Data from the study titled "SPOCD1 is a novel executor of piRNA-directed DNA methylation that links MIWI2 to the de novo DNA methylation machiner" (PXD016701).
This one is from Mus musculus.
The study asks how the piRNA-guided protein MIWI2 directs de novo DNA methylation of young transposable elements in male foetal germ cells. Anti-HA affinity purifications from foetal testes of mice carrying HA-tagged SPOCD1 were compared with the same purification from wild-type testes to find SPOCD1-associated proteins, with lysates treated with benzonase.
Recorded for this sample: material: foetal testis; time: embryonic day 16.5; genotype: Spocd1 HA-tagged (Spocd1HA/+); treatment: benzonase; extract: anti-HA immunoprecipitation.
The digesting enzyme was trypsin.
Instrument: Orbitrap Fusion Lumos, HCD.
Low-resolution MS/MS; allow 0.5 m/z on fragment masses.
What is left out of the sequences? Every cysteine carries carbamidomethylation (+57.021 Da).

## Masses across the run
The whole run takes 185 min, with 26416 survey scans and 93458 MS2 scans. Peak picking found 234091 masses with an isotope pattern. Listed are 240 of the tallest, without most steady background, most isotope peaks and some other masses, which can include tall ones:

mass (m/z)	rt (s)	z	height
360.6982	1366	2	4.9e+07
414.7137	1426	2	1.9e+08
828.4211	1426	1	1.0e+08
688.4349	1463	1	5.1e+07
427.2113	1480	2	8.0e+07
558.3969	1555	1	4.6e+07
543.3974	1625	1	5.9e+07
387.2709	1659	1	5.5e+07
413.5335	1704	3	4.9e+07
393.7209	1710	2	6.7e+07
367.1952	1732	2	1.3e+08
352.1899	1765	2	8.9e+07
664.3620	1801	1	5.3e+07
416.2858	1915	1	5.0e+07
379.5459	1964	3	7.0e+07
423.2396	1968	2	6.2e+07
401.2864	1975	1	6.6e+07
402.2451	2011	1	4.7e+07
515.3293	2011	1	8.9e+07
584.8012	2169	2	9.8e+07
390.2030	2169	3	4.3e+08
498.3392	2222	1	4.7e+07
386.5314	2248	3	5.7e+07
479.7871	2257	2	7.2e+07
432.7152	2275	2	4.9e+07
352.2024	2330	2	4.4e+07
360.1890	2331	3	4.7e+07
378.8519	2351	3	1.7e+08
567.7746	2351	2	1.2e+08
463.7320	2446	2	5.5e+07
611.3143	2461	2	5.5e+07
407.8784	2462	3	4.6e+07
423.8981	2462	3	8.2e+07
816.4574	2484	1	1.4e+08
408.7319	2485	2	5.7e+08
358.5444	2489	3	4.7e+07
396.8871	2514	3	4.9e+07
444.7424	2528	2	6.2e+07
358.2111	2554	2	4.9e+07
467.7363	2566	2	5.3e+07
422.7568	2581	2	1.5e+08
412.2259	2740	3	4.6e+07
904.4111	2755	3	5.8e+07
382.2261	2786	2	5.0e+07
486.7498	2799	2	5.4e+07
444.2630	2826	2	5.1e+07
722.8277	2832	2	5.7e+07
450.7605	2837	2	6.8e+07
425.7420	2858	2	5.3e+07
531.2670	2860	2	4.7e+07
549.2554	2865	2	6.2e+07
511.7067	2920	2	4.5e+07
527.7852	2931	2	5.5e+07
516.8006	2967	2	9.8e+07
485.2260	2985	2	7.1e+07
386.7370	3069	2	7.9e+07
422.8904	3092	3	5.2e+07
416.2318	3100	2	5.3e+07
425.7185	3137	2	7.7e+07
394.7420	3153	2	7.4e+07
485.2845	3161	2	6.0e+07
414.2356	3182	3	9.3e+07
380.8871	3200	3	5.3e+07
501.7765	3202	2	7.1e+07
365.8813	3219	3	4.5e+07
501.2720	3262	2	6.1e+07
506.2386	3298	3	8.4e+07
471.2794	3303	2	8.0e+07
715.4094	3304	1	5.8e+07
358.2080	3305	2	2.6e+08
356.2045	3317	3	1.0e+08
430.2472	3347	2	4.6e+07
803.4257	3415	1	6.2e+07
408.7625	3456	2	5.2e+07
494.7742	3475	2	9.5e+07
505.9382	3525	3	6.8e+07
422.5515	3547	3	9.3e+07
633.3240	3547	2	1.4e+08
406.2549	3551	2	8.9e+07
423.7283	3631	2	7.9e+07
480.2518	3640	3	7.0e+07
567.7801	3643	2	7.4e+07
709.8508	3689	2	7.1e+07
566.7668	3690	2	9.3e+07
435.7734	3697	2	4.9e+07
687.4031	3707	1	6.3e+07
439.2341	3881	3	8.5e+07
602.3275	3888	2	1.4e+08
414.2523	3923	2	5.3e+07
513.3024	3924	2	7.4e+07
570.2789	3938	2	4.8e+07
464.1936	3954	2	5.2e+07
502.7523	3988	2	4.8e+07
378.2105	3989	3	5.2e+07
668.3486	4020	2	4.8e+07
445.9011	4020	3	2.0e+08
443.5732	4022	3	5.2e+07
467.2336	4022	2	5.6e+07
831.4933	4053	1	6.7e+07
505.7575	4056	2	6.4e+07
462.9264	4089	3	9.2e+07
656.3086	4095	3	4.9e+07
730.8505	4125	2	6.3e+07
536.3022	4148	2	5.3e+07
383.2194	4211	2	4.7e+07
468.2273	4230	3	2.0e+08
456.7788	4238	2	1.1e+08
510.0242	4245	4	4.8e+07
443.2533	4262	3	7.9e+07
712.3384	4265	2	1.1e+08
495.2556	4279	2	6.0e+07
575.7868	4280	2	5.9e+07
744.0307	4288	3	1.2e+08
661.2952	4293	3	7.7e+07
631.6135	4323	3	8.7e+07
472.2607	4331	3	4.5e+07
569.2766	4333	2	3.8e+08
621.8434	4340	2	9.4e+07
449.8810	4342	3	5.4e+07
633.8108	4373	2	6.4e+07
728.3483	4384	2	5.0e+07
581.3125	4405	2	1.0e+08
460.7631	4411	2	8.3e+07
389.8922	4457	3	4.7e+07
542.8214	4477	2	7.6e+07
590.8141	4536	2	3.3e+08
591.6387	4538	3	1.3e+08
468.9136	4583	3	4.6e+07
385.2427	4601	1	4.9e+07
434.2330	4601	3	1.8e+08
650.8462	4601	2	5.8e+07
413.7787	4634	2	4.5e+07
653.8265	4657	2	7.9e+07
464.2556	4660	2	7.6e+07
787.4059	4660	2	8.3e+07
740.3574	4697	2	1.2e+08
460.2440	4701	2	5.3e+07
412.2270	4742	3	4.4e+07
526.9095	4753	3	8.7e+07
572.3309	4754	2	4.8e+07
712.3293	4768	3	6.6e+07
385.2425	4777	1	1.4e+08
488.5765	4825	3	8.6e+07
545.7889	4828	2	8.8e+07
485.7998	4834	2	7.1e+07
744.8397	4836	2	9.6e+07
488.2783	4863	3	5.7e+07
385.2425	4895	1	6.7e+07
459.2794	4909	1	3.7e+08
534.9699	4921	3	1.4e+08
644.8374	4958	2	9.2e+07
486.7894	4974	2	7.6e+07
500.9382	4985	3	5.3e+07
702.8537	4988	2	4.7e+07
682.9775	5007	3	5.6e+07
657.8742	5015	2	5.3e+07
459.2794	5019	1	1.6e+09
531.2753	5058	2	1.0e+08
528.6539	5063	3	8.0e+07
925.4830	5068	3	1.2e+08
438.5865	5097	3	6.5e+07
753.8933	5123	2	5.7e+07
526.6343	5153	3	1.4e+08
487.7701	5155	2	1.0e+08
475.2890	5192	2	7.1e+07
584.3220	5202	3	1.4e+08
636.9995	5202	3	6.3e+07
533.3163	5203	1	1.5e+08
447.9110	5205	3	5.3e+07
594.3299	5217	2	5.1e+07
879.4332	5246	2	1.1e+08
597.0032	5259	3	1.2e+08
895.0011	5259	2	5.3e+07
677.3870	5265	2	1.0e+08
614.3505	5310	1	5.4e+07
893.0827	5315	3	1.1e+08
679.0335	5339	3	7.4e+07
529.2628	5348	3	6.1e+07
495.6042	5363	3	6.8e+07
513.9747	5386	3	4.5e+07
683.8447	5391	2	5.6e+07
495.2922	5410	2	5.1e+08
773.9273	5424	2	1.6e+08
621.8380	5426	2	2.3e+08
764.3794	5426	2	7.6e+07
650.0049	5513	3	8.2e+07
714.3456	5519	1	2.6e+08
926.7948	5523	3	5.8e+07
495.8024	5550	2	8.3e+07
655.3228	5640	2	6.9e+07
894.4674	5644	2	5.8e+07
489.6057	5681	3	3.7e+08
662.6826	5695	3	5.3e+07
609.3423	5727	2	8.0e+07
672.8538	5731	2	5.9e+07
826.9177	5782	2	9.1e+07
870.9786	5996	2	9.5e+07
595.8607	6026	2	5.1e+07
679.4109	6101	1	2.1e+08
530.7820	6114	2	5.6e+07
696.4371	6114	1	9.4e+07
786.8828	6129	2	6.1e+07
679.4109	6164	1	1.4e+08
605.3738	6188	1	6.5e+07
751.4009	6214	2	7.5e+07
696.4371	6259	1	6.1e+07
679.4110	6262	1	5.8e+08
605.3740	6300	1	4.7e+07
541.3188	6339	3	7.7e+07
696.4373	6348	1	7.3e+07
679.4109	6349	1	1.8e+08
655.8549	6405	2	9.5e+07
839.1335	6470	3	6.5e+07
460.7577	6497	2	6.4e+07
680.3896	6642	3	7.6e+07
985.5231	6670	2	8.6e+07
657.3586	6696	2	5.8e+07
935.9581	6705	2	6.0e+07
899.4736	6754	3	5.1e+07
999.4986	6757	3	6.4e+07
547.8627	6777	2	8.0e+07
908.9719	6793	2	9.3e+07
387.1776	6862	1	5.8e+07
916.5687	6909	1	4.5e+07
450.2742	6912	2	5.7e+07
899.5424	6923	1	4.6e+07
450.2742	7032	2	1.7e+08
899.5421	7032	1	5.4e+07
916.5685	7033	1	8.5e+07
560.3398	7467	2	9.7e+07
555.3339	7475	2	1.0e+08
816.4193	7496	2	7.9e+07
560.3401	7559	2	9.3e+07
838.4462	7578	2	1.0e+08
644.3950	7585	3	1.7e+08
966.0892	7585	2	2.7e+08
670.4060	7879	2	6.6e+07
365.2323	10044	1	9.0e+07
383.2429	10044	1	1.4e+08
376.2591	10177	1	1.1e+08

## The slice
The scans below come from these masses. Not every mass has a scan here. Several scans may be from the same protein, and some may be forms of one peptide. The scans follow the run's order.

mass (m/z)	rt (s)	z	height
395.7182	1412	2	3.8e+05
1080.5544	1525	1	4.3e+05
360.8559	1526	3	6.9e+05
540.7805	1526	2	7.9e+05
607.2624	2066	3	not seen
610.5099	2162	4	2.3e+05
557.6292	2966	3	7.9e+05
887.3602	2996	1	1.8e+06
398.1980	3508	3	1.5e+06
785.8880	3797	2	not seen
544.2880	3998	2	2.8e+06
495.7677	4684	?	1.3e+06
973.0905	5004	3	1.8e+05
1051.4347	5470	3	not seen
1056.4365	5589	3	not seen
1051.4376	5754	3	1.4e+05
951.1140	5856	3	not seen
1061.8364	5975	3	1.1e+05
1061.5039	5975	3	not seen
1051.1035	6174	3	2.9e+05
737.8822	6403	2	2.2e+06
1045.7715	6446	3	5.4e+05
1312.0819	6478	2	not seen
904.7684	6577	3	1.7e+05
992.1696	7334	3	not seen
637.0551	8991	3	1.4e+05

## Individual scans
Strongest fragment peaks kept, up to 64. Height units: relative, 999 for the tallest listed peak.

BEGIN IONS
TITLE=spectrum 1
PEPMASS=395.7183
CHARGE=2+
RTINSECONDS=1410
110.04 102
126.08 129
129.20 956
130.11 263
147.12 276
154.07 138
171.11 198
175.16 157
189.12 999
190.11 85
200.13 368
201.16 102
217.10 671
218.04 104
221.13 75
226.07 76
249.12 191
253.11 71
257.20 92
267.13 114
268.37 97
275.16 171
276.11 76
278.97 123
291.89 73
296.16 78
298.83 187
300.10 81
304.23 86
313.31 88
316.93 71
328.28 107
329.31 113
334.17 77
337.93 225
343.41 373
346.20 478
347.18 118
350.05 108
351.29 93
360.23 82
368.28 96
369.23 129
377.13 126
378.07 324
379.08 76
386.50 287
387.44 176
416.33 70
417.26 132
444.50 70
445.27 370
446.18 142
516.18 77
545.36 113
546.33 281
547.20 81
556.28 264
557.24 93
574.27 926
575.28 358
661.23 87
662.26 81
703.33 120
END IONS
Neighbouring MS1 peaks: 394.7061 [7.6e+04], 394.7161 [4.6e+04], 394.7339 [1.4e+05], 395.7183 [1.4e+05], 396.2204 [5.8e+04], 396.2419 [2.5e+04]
Suggested sequence: SEEVAKK
Assignment confidence: high
From: Stromal membrane-associated protein 1 (Smap1, Q91VZ6)
Fragment assignments: 147.12 (y1), 189.12 (a2), 217.10 (b2), 257.20 (y2-H2O), 275.16 (y2), 346.20 (y3), 445.27 (y4), 446.18 (y4 isotope), 516.18 (b5), 556.28 (y5-H2O), 557.24 (y5-H2O isotope), 574.27 (y5), 575.28 (y5 isotope), 703.33 (y6)

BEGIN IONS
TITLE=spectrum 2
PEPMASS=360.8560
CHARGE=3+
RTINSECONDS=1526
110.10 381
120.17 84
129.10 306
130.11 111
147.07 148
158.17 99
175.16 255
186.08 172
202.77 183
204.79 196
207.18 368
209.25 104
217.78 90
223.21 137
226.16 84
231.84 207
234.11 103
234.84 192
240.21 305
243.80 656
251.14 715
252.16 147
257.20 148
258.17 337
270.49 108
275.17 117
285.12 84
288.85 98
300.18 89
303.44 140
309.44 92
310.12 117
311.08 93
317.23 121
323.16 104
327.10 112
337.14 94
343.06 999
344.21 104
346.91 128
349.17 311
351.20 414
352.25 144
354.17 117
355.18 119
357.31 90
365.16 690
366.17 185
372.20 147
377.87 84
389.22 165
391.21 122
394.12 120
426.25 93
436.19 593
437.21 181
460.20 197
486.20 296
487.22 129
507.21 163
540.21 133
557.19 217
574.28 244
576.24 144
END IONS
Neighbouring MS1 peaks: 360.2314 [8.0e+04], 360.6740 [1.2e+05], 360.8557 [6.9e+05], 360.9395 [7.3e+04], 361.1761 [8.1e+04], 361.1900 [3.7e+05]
Suggested sequence: LHNAANANQK
Assignment confidence: high
From: CCR4-NOT transcription complex subunit 3 (Cnot3, Q8K0V4)
Fragment assignments: 110.10 (imm(H)), 129.10 (y1-H2O), 147.07 (y1), 251.14 (b2), 275.17 (y2), 323.16 (y6++ or y9+++), 337.14 (a3), 346.91 (b7++), 365.16 (b3), 366.17 (b3 isotope), 372.20 (y3-NH3), 389.22 (y3), 436.19 (b4), 437.21 (b4 isotope), 460.20 (y4), 507.21 (b5), 574.28 (y5)

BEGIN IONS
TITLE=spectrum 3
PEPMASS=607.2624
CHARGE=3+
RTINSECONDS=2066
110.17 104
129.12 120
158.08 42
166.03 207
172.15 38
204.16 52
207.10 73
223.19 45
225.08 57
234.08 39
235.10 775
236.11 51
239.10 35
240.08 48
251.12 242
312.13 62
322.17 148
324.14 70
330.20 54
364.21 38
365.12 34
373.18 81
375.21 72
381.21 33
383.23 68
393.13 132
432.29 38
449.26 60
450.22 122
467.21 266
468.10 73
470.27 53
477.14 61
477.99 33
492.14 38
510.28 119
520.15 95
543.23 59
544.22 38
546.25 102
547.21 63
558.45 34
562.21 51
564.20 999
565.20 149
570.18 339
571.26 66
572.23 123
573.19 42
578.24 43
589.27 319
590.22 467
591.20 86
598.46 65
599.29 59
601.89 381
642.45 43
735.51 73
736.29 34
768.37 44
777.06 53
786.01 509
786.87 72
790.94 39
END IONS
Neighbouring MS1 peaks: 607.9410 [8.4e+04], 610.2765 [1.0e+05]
Suggested sequence: no peptide assigned

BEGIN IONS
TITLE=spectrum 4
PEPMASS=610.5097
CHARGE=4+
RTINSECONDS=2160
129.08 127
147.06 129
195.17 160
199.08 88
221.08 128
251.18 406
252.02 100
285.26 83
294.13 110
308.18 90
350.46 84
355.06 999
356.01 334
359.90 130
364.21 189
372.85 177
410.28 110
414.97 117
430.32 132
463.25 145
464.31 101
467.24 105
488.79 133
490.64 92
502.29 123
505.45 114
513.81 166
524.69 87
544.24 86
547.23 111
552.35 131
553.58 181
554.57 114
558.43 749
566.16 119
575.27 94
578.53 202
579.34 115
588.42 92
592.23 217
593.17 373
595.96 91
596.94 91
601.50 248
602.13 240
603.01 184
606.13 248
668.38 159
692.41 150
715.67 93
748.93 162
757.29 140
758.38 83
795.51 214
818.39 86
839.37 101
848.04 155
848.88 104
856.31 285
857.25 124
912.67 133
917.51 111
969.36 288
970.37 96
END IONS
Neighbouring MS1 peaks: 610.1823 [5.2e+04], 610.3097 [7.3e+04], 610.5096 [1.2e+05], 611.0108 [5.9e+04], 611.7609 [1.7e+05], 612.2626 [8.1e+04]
Suggested sequence: GHVAHLEDDEGDDDDSKHSTMK selected as M+1
Assignment confidence: high
From: Mitogen-activated protein kinase kinase kinase kinase 3 (Map4k3, Q99JP0)
Fragment assignments: 129.08 (y1-H2O), 147.06 (y1), 195.17 (b2), 294.13 (b3), 308.18 (b6++), 372.85 (b7++), 430.32 (b8++), 502.29 (b5), 552.35 (b10++), 668.38 (y12++), 818.39 (y7), 848.04 (y15++), 912.67 (y16++)

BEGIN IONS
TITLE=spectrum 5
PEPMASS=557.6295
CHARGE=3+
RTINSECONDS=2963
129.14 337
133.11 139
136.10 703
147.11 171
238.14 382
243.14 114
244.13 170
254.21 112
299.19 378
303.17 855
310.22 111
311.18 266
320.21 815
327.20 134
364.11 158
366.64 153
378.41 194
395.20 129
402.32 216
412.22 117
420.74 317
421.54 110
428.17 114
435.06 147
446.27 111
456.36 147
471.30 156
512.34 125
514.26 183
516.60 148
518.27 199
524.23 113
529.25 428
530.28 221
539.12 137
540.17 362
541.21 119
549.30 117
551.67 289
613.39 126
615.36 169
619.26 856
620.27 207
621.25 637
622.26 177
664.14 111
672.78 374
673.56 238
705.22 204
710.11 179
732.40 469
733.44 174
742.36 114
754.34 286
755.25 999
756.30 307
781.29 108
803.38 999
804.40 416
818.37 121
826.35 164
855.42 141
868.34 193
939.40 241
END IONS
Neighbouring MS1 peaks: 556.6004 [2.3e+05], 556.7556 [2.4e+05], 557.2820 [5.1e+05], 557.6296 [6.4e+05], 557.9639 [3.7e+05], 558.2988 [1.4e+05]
Suggested sequence: YYDKNAIAITNKEK
Assignment confidence: high
From: Stromal membrane-associated protein 1 (Smap1, Q91VZ6)
Fragment assignments: 136.10 (imm(Y)), 147.11 (y1), 299.19 (a2), 310.22 (y5++), 327.20 (b2), 366.64 (y6++), 402.32 (y7++), 518.27 (y4), 615.36 (y11++), 619.26 (y5), 620.27 (y5 isotope), 672.78 (y12++), 732.40 (y6), 733.44 (y6 isotope), 755.25 (b6), 756.30 (b6 isotope), 803.38 (y7), 804.40 (y7 isotope), 868.34 (b7), 939.40 (b8)

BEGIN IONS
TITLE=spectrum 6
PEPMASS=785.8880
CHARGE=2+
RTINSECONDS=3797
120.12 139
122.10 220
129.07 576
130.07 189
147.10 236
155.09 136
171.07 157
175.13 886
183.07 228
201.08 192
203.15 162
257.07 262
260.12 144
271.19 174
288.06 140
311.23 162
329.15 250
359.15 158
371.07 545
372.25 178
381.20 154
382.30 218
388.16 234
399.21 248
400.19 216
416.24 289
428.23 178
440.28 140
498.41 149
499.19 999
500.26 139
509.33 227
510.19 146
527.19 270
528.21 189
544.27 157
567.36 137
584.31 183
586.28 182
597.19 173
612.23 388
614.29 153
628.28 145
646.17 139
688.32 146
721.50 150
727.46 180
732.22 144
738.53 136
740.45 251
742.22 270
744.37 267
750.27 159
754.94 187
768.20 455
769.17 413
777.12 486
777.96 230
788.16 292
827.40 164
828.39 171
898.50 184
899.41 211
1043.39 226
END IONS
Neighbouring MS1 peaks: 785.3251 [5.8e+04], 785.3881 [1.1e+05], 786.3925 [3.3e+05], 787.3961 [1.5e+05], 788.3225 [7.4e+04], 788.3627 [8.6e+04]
Suggested sequence: [Gln->pyro-Glu]-QSELSVAEQEQALR
Assignment confidence: low
From: Coiled-coil domain-containing protein 22 (Ccdc22, Q9JIG7), if the peptide is right
Fragment assignments: 171.07 (a2), 175.13 (y1), 271.19 (y2-NH3), 288.06 (y2), 359.15 (y3), 744.37 (y6), 777.12 (parent-H2O++), 827.40 (b8), 1043.39 (y9)

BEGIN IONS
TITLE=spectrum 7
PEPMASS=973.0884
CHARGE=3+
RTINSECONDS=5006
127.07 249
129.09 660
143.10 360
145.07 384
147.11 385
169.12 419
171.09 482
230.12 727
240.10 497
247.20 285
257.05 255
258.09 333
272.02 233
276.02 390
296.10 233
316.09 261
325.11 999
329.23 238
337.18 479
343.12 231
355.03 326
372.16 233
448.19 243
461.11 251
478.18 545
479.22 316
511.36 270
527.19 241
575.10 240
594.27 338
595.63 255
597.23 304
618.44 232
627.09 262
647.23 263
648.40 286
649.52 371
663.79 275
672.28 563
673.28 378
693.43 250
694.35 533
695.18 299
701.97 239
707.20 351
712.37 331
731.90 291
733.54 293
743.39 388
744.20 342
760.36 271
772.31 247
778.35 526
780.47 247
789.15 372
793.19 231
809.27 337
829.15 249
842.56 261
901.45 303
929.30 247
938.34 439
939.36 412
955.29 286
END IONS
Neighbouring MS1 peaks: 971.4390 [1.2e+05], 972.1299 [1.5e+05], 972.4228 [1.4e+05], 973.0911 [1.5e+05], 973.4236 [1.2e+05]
Suggested sequence: AVIKNADM[Oxidation]SEDMQQDAVDCATQAMEK selected as M+2
Assignment confidence: medium
Next best: AVIKNADMSEDM[Oxidation]QQDAVDCATQAMEK selected as M+2, very low
Same sequence; the site is what is uncertain.
From: Dynein light chain 2, cytoplasmic (Dynll2, Q9D0M5)
Fragment assignments, taking the likeliest candidate: 129.09 (y1-H2O), 143.10 (a2), 147.11 (y1), 171.09 (b2), 276.02 (y2), 461.11 (y4-NH3), 478.18 (y4), 527.19 (y9++), 595.63 (b11++), 597.23 (b6), 694.35 (b7-H2O), 695.18 (b7-H2O isotope), 707.20 (y6), 712.37 (b7), 760.36 (y7-H2O), 778.35 (y7), 780.47 (b14-H2O++), 929.30 (b9-NH3), 938.34 (y8)

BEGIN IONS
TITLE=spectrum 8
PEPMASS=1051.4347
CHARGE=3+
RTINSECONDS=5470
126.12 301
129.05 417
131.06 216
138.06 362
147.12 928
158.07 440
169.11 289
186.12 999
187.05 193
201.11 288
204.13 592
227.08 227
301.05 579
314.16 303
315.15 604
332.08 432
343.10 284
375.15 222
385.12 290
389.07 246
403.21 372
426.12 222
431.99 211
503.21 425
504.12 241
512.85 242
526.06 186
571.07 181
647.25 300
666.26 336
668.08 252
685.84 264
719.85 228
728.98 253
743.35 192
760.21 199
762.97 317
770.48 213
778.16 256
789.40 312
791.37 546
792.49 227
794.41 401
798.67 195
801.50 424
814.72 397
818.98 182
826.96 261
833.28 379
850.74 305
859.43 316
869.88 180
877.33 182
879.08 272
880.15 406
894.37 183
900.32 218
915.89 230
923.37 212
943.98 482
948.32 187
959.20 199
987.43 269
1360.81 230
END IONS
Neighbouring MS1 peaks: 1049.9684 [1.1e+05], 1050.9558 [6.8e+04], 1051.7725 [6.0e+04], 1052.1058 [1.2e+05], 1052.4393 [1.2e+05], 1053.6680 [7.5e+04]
Suggested sequence: NADMSEDMQQDAVDCATQAM[Oxidation]EKYNIEK selected as M+1
Assignment confidence: fairly high
From: Dynein light chain 2, cytoplasmic (Dynll2, Q9D0M5)
Fragment assignments: 129.05 (y1-H2O), 147.12 (y1), 158.07 (a2), 169.11 (b2-NH3), 186.12 (b2), 301.05 (b3), 389.07 (y3), 431.99 (b4), 503.21 (y4), 666.26 (y5), 668.08 (y17+++), 685.84 (y11++), 794.41 (y6), 801.50 (y13++), 894.37 (b8), 923.37 (y7), 943.98 (y16++), 1360.81 (y23++)

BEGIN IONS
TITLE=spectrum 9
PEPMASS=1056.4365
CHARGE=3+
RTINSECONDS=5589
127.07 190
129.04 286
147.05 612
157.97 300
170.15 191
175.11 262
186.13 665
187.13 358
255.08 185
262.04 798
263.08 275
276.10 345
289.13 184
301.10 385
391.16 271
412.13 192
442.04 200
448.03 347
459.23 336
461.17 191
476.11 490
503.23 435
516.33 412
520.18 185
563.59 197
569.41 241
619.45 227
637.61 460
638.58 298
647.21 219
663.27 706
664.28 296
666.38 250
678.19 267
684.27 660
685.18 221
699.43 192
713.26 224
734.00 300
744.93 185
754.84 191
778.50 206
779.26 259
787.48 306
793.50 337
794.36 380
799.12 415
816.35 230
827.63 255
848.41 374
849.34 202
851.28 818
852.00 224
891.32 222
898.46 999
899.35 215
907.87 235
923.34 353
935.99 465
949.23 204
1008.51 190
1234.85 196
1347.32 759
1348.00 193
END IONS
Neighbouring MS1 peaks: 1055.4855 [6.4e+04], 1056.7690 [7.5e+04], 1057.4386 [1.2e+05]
Suggested sequence: NADM[Oxidation]SEDM[Oxidation]QQDAVDCATQAMEKYNIEK
Assignment confidence: high
From: Dynein light chain 2, cytoplasmic (Dynll2, Q9D0M5)
Fragment assignments: 129.04 (y1-H2O), 147.05 (y1), 157.97 (a2), 186.13 (b2), 276.10 (y2), 301.10 (b3), 448.03 (b4), 503.23 (y4), 647.21 (b6-NH3), 666.38 (y5), 713.26 (y12++), 734.00 (b13++), 779.26 (b7), 793.50 (y13++), 794.36 (y6), 851.28 (y14++), 891.32 (y15-H2O++), 898.46 (b16-H2O++), 923.34 (y7), 935.99 (y16++)

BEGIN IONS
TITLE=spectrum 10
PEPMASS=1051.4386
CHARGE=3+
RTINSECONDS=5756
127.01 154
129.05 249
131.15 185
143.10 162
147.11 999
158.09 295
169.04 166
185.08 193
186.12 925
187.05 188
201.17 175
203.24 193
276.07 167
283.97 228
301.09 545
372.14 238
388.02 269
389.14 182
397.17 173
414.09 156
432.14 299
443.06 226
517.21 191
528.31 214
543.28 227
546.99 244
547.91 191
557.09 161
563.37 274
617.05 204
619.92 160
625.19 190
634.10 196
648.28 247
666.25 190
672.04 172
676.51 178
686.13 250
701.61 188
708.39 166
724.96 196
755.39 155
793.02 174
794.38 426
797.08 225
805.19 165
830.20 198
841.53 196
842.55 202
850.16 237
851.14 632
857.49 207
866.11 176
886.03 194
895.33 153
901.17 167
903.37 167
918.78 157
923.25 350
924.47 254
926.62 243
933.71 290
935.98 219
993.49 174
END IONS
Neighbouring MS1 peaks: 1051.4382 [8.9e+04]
Suggested sequence: NADMSEDM[Oxidation]QQDAVDCATQAMEKYNIEK selected as M+1
Assignment confidence: fairly high
From: Dynein light chain 2, cytoplasmic (Dynll2, Q9D0M5)
Fragment assignments: 129.05 (y1-H2O), 147.11 (y1), 158.09 (a2), 169.04 (b2-NH3), 186.12 (b2), 276.07 (y2), 301.09 (b3), 414.09 (b4-H2O), 432.14 (b4), 563.37 (y9++), 648.28 (b6 or y5-H2O), 666.25 (y5), 794.38 (y6), 851.14 (y14++), 935.98 (y16++), 993.49 (y17++)

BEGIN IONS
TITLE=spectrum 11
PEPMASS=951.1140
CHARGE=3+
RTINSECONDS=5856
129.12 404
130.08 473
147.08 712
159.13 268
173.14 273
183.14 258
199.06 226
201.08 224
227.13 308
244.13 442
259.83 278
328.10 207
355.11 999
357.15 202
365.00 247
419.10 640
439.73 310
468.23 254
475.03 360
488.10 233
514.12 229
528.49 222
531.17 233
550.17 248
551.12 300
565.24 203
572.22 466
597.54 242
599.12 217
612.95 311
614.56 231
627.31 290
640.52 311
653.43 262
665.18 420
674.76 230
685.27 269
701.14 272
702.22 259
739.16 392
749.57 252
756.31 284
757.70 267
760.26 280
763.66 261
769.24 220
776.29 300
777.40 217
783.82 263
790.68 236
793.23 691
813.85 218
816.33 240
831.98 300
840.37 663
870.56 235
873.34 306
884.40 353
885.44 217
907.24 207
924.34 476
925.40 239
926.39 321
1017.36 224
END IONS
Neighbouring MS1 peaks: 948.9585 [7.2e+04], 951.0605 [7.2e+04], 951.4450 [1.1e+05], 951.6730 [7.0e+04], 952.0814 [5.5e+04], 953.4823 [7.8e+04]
Suggested sequence: VKSVNLDQWTPEQIQCMQDMGNTK selected as M+1
Assignment confidence: fairly high
From: Stromal membrane-associated protein 1 (Smap1, Q91VZ6)
Fragment assignments: 147.08 (y1), 159.13 (imm(W)), 419.10 (y4), 550.17 (y5), 665.18 (y6), 756.31 (b7), 793.23 (y7), 840.37 (y14++), 884.40 (b8), 885.44 (b8 isotope), 907.24 (y8-NH3), 924.34 (y8), 925.40 (y8 isotope)

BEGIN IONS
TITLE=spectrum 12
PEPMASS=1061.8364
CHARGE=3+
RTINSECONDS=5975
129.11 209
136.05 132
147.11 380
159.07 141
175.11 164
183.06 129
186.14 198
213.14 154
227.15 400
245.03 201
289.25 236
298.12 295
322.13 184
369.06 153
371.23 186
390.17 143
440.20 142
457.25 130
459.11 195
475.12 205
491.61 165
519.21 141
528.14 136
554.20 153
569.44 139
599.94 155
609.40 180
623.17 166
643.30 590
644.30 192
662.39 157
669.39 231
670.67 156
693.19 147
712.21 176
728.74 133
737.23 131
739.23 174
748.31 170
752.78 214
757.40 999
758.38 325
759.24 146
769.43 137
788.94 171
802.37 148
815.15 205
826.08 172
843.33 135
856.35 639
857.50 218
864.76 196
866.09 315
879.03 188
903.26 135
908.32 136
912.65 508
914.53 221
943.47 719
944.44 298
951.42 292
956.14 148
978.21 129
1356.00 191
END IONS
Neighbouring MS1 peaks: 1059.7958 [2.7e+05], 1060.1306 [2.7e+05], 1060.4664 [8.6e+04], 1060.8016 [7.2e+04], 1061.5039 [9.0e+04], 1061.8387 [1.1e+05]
Suggested sequence: NVKLEEEDEEDEPEAAALDLSVNPASVGGR selected as M+1
Assignment confidence: fairly high
From: Lysine-specific demethylase 4A (Kdm4a, Q8BW72)
Fragment assignments: 175.11 (y1), 186.14 (a2), 289.25 (y3), 322.13 (y7++), 371.23 (y4-NH3), 457.25 (y5-H2O), 475.12 (y5), 643.30 (y7), 644.30 (y7 isotope), 757.40 (y8), 758.38 (y8 isotope), 843.33 (b14++), 856.35 (y9), 857.50 (y9 isotope), 879.03 (b15++), 914.53 (b16++), 943.47 (y10), 944.44 (y10 isotope)

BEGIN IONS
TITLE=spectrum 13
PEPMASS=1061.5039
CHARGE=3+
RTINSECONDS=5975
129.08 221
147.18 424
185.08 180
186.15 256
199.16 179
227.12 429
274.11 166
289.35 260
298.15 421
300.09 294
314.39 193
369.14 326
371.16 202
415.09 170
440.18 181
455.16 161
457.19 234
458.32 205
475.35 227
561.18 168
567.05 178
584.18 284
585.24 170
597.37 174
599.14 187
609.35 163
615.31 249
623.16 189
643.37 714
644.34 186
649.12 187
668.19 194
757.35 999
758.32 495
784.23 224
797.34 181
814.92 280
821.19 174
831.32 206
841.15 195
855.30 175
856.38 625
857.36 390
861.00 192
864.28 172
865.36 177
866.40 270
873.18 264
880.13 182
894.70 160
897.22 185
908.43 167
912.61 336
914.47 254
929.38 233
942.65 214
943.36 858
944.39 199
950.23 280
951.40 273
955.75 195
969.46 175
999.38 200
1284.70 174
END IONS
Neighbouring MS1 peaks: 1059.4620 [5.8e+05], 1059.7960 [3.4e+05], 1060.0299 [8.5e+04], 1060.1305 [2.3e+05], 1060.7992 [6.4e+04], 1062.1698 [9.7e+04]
Suggested sequence: NVKLEEEDEEDEPEAAALDLSVNPASVGGR
Assignment confidence: fairly high
From: Lysine-specific demethylase 4A (Kdm4a, Q8BW72)
Fragment assignments: 186.15 (a2), 289.35 (y3), 371.16 (y4-NH3), 455.16 (b4), 457.19 (y5-H2O), 475.35 (y5), 584.18 (b5), 643.37 (y7), 644.34 (y7 isotope), 757.35 (y8), 758.32 (y8 isotope), 856.38 (y9), 857.36 (y9 isotope), 914.47 (b16++), 929.38 (a8), 943.36 (y10), 944.39 (y10 isotope), 950.23 (b17++), 1284.70 (y13)

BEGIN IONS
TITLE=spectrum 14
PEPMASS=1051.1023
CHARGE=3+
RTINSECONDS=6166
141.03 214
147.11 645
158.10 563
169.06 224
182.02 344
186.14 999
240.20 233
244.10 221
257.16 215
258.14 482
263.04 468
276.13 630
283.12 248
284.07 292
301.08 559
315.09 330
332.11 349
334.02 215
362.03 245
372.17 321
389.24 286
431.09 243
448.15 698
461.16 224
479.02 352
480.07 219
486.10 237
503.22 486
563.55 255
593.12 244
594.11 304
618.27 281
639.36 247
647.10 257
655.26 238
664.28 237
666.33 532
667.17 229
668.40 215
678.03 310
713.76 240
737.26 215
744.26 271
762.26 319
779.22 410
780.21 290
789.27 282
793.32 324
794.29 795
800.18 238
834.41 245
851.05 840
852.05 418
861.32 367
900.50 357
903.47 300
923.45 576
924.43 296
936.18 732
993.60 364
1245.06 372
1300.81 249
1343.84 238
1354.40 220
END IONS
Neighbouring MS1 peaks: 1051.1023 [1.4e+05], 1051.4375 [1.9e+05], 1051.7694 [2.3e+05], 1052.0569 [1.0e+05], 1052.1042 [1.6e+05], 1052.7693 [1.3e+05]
Against scan 9, the neutral mass is about 16.00 Da lighter. Recurring here: that scan's y2, y4, y5, y6, y7, y13++, y14++ and y16++.
Suggested sequence: NADM[Oxidation]SEDMQQDAVDCATQAMEKYNIEK
Assignment confidence: high
From: Dynein light chain 2, cytoplasmic (Dynll2, Q9D0M5)
Fragment assignments: 147.11 (y1), 158.10 (a2), 169.06 (b2-NH3), 186.14 (b2), 276.13 (y2), 283.12 (b3-H2O), 284.07 (b3-NH3), 301.08 (b3), 389.24 (y3), 431.09 (b4-NH3), 448.15 (b4), 503.22 (y4), 563.55 (y9++), 647.10 (b6-NH3), 664.28 (b6), 666.33 (y5), 667.17 (y5 isotope), 678.03 (y11++), 779.22 (b7), 793.32 (y13++), 794.29 (y6), 851.05 (y14++), 900.50 (y15++), 923.45 (y7), 924.43 (y7 isotope), 936.18 (y16++), 993.60 (y17++)

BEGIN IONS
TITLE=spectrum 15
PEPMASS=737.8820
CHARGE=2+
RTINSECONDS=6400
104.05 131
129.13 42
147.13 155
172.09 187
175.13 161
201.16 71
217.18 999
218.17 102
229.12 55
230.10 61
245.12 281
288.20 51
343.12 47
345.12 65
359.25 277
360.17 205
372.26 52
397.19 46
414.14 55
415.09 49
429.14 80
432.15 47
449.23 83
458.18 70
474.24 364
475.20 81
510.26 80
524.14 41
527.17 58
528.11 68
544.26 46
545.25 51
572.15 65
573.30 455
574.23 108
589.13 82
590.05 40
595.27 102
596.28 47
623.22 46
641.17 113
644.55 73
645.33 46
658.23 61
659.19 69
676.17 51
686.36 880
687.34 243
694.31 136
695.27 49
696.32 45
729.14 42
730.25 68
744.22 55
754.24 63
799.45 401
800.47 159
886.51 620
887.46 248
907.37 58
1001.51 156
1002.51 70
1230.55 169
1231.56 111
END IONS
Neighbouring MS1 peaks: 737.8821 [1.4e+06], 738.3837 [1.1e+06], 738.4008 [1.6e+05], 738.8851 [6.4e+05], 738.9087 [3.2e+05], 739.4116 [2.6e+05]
Suggested sequence: MLDNDSILVDAIR
Assignment confidence: high
From: CCR4-NOT transcription complex subunit 3 (Cnot3, Q8K0V4)
Fragment assignments: 175.13 (y1), 217.18 (a2), 245.12 (b2), 288.20 (y2), 343.12 (b3-NH3), 359.25 (y3), 360.17 (b3), 474.24 (y4), 475.20 (y4 isotope), 572.15 (b5-NH3), 573.30 (y5), 574.23 (y5 isotope), 589.13 (b5), 590.05 (b5 isotope), 658.23 (b6-H2O), 659.19 (b6-NH3), 676.17 (b6), 686.36 (y6), 687.34 (y6 isotope), 799.45 (y7), 800.47 (y7 isotope), 886.51 (y8), 887.46 (y8 isotope), 1001.51 (y9 or b9), 1230.55 (y11), 1231.56 (y11 isotope)

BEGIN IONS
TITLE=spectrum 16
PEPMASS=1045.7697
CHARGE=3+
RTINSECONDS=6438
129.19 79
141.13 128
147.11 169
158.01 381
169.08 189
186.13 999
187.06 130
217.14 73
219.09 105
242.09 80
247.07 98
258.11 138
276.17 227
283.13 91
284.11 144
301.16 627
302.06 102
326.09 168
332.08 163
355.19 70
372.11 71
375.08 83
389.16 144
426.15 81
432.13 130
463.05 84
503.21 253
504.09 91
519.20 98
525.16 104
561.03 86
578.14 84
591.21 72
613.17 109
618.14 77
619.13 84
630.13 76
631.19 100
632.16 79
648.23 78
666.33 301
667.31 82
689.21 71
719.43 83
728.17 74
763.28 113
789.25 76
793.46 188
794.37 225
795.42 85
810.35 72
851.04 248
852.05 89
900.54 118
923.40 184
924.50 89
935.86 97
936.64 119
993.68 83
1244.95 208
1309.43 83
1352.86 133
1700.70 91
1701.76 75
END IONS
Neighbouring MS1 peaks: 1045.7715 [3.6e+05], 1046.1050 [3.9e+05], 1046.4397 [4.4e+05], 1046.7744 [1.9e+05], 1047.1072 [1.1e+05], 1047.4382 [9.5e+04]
Against scan 14, this peptide measures about 16.00 Da lighter. Recurring here: that scan's y5, y6, y7, y13++, y14++, y15++, y16++ and y17++. Shifted by that mass: scan 14's b4 to 432.13, b6 to 648.23, b7 to 763.28.
Suggested sequence: NADMSEDMQQDAVDCATQAMEKYNIEK
Assignment confidence: high
From: Dynein light chain 2, cytoplasmic (Dynll2, Q9D0M5)
Fragment assignments: 129.19 (y1-H2O), 147.11 (y1), 158.01 (a2), 169.08 (b2-NH3), 186.13 (b2), 258.11 (y2-H2O), 276.17 (y2), 283.13 (b3-H2O), 284.11 (b3-NH3), 301.16 (b3), 372.11 (y3-NH3), 389.16 (y3), 432.13 (b4), 503.21 (y4), 504.09 (y4 isotope), 519.20 (b5), 630.13 (b6-H2O), 631.19 (b6-NH3), 648.23 (b6), 666.33 (y5), 667.31 (y5 isotope), 763.28 (b7), 793.46 (y13++), 794.37 (y6), 795.42 (y6 isotope), 851.04 (y14++), 900.54 (y15++), 923.40 (y7), 924.50 (y7 isotope), 935.86 (y16++), 993.68 (y17++), 1244.95 (y21++), 1309.43 (y22++), 1352.86 (y23++), 1700.70 (y14), 1701.76 (y14 isotope)

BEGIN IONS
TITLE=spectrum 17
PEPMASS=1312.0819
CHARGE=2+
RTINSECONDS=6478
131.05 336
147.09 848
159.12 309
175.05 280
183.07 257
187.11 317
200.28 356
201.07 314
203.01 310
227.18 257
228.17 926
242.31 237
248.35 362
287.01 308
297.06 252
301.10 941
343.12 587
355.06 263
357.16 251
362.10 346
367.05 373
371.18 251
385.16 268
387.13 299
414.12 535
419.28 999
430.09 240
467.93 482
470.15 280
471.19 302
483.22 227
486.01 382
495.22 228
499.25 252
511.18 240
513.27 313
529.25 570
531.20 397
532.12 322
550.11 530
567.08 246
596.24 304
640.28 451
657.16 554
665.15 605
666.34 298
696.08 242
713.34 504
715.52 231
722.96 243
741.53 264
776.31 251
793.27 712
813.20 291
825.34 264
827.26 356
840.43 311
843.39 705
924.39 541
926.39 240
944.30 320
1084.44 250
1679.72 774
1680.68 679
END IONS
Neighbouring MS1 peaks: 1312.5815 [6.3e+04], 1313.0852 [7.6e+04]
Suggested sequence: SVNLDQWTPEQIQCMQDMGNTK
Assignment confidence: high
From: Stromal membrane-associated protein 1 (Smap1, Q91VZ6)
Fragment assignments: 147.09 (y1), 187.11 (b2), 248.35 (y2), 301.10 (b3), 362.10 (y3), 414.12 (b4), 419.28 (y4), 511.18 (b5-H2O), 529.25 (b5), 550.11 (y5), 640.28 (b6-NH3), 657.16 (b6), 665.15 (y6), 666.34 (y6 isotope), 776.31 (y7-NH3), 793.27 (y7), 825.34 (b7-H2O), 840.43 (y14++), 843.39 (b7), 924.39 (y8), 926.39 (b8-H2O), 944.30 (b8), 1084.44 (y9), 1679.72 (y14), 1680.68 (y14 isotope)

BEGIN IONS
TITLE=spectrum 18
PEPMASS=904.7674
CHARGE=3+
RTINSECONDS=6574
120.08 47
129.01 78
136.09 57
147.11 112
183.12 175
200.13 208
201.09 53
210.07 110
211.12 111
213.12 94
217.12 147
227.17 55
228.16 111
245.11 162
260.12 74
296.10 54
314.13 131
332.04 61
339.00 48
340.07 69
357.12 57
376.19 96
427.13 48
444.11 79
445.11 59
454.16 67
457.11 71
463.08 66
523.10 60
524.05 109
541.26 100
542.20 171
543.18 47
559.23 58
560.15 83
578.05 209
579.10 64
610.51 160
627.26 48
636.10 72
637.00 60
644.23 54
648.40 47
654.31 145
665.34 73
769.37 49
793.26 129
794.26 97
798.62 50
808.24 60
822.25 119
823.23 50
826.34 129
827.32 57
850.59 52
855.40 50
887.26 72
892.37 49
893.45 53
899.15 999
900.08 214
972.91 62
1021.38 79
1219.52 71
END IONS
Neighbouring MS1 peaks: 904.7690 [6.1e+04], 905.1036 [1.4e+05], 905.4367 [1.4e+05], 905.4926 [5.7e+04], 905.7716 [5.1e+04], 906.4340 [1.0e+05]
Suggested sequence: QVEDSLPFPDYSDPTEVKFEELK
Assignment confidence: high
From: Lysine-specific demethylase 4A (Kdm4a, Q8BW72)
Fragment assignments: 120.08 (imm(F)), 129.01 (y1-H2O), 136.09 (imm(Y)), 147.11 (y1), 200.13 (a2), 210.07 (b2-H2O), 211.12 (b2-NH3), 228.16 (b2), 260.12 (y2), 339.00 (b3-H2O), 340.07 (b3-NH3), 357.12 (b3), 454.16 (b4-H2O), 541.26 (b5-H2O), 542.20 (b5-NH3), 543.18 (b5-NH3 isotope), 559.23 (b5), 610.51 (y10++), 654.31 (b6-H2O), 665.34 (y5), 769.37 (b7), 793.26 (y6 or y13++), 850.59 (y14++), 892.37 (y7), 1219.52 (y10)

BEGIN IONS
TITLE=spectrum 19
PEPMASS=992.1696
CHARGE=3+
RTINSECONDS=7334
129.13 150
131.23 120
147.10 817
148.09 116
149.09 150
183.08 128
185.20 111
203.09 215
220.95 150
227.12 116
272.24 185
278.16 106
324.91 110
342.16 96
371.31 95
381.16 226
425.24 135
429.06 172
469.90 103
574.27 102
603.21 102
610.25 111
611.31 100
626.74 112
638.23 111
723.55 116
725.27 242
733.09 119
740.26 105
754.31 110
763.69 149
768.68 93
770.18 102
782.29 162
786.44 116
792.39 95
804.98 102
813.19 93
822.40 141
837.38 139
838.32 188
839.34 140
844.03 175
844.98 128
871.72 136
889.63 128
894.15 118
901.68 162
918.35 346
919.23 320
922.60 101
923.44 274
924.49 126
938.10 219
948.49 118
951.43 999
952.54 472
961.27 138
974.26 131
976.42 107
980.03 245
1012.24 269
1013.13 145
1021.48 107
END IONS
Suggested sequence: DRPAAVDLLPPM[Oxidation]SPLTFDPVSEEVYAK selected as M+1
Assignment confidence: medium
From: HAUS augmin-like complex, subunit 6 (Haus6, Q6NV99), if the peptide is right
Fragment assignments: 147.10 (y1), 185.20 (b3++), 381.16 (y3), 610.25 (b6), 725.27 (b7), 838.32 (b8), 923.44 (a9), 951.43 (b9), 952.54 (b9 isotope), 1012.24 (y18++), 1021.48 (y9)

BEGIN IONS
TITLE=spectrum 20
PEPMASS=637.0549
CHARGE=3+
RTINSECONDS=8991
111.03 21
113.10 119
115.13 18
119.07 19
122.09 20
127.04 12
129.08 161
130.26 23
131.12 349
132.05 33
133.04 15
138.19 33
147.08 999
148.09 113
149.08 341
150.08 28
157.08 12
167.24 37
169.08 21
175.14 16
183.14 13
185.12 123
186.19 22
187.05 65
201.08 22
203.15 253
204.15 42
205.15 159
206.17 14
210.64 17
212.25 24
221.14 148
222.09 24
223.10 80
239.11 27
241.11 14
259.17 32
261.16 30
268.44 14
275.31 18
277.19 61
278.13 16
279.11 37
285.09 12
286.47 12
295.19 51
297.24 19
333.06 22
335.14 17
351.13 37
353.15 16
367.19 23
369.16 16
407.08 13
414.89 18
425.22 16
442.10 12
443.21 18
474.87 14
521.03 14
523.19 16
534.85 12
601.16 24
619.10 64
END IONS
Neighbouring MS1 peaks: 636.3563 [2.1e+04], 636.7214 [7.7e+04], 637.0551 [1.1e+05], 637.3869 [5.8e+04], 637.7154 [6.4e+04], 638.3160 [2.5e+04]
Suggested sequence: LFLEQIHVLEKSLVLK
Assignment confidence: low
From: Major urinary protein 2 (Mup2, P11589), if the peptide is right
Fragment assignments: 129.08 (y1-H2O), 147.08 (y1), 261.16 (b2)

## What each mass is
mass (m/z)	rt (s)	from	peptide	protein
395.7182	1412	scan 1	SEEVAKK	Smap1
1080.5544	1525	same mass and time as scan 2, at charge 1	LHNAANANQK	Cnot3
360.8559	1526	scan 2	LHNAANANQK	Cnot3
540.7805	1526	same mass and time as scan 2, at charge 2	LHNAANANQK	Cnot3
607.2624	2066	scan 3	no label	-
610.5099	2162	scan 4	GHVAHLEDDEGDDDDSKHSTMK selected as M+1	Map4k3
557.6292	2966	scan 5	YYDKNAIAITNKEK	Smap1
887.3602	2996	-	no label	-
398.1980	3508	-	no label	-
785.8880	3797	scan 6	[Gln->pyro-Glu]-QSELSVAEQEQALR (uncertain)	Ccdc22, if the peptide is right
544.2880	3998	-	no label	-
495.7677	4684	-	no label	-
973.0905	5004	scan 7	AVIKNADM[Oxidation]SEDMQQDAVDCATQAMEK selected as M+2 (site uncertain)	Dynll2
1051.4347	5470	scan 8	NADMSEDMQQDAVDCATQAM[Oxidation]EKYNIEK selected as M+1	Dynll2
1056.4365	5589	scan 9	NADM[Oxidation]SEDM[Oxidation]QQDAVDCATQAMEKYNIEK	Dynll2
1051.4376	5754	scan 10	NADMSEDM[Oxidation]QQDAVDCATQAMEKYNIEK selected as M+1	Dynll2
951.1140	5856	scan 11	VKSVNLDQWTPEQIQCMQDMGNTK selected as M+1	Smap1
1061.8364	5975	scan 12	NVKLEEEDEEDEPEAAALDLSVNPASVGGR selected as M+1	Kdm4a
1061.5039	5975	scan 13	NVKLEEEDEEDEPEAAALDLSVNPASVGGR	Kdm4a
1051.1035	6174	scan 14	NADM[Oxidation]SEDMQQDAVDCATQAMEKYNIEK	Dynll2
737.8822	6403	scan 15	MLDNDSILVDAIR	Cnot3
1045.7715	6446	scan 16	NADMSEDMQQDAVDCATQAMEKYNIEK	Dynll2
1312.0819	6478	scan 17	SVNLDQWTPEQIQCMQDMGNTK	Smap1
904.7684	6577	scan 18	QVEDSLPFPDYSDPTEVKFEELK	Kdm4a
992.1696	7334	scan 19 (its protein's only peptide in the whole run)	DRPAAVDLLPPM[Oxidation]SPLTFDPVSEEVYAK selected as M+1 (uncertain)	Haus6, if the peptide is right (rests on one peptide)
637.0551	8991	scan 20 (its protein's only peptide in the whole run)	LFLEQIHVLEKSLVLK (uncertain)	Mup2, if the peptide is right (rests on one peptide)

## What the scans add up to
- Scans 1, 5, 11 and 17: 4 peptides of Stromal membrane-associated protein 1 (Smap1, Q91VZ6). These scans cover residues 70-93, 128-141 and 267-273 of its 440 residues.
- Scans 2 and 15: 2 peptides of CCR4-NOT transcription complex subunit 3 (Cnot3, Q8K0V4). These scans cover residues 32-41 and 189-201 of its 751 residues.
- Scans 7, 8, 9, 10, 14 and 16: 2 peptides of Dynein light chain 2, cytoplasmic (Dynll2, Q9D0M5). These scans cover residues 6-36 of its 89 residues.
- Scans 12, 13 and 18: 2 peptides of Lysine-specific demethylase 4A (Kdm4a, Q8BW72). These scans cover residues 446-498 of its 1064 residues.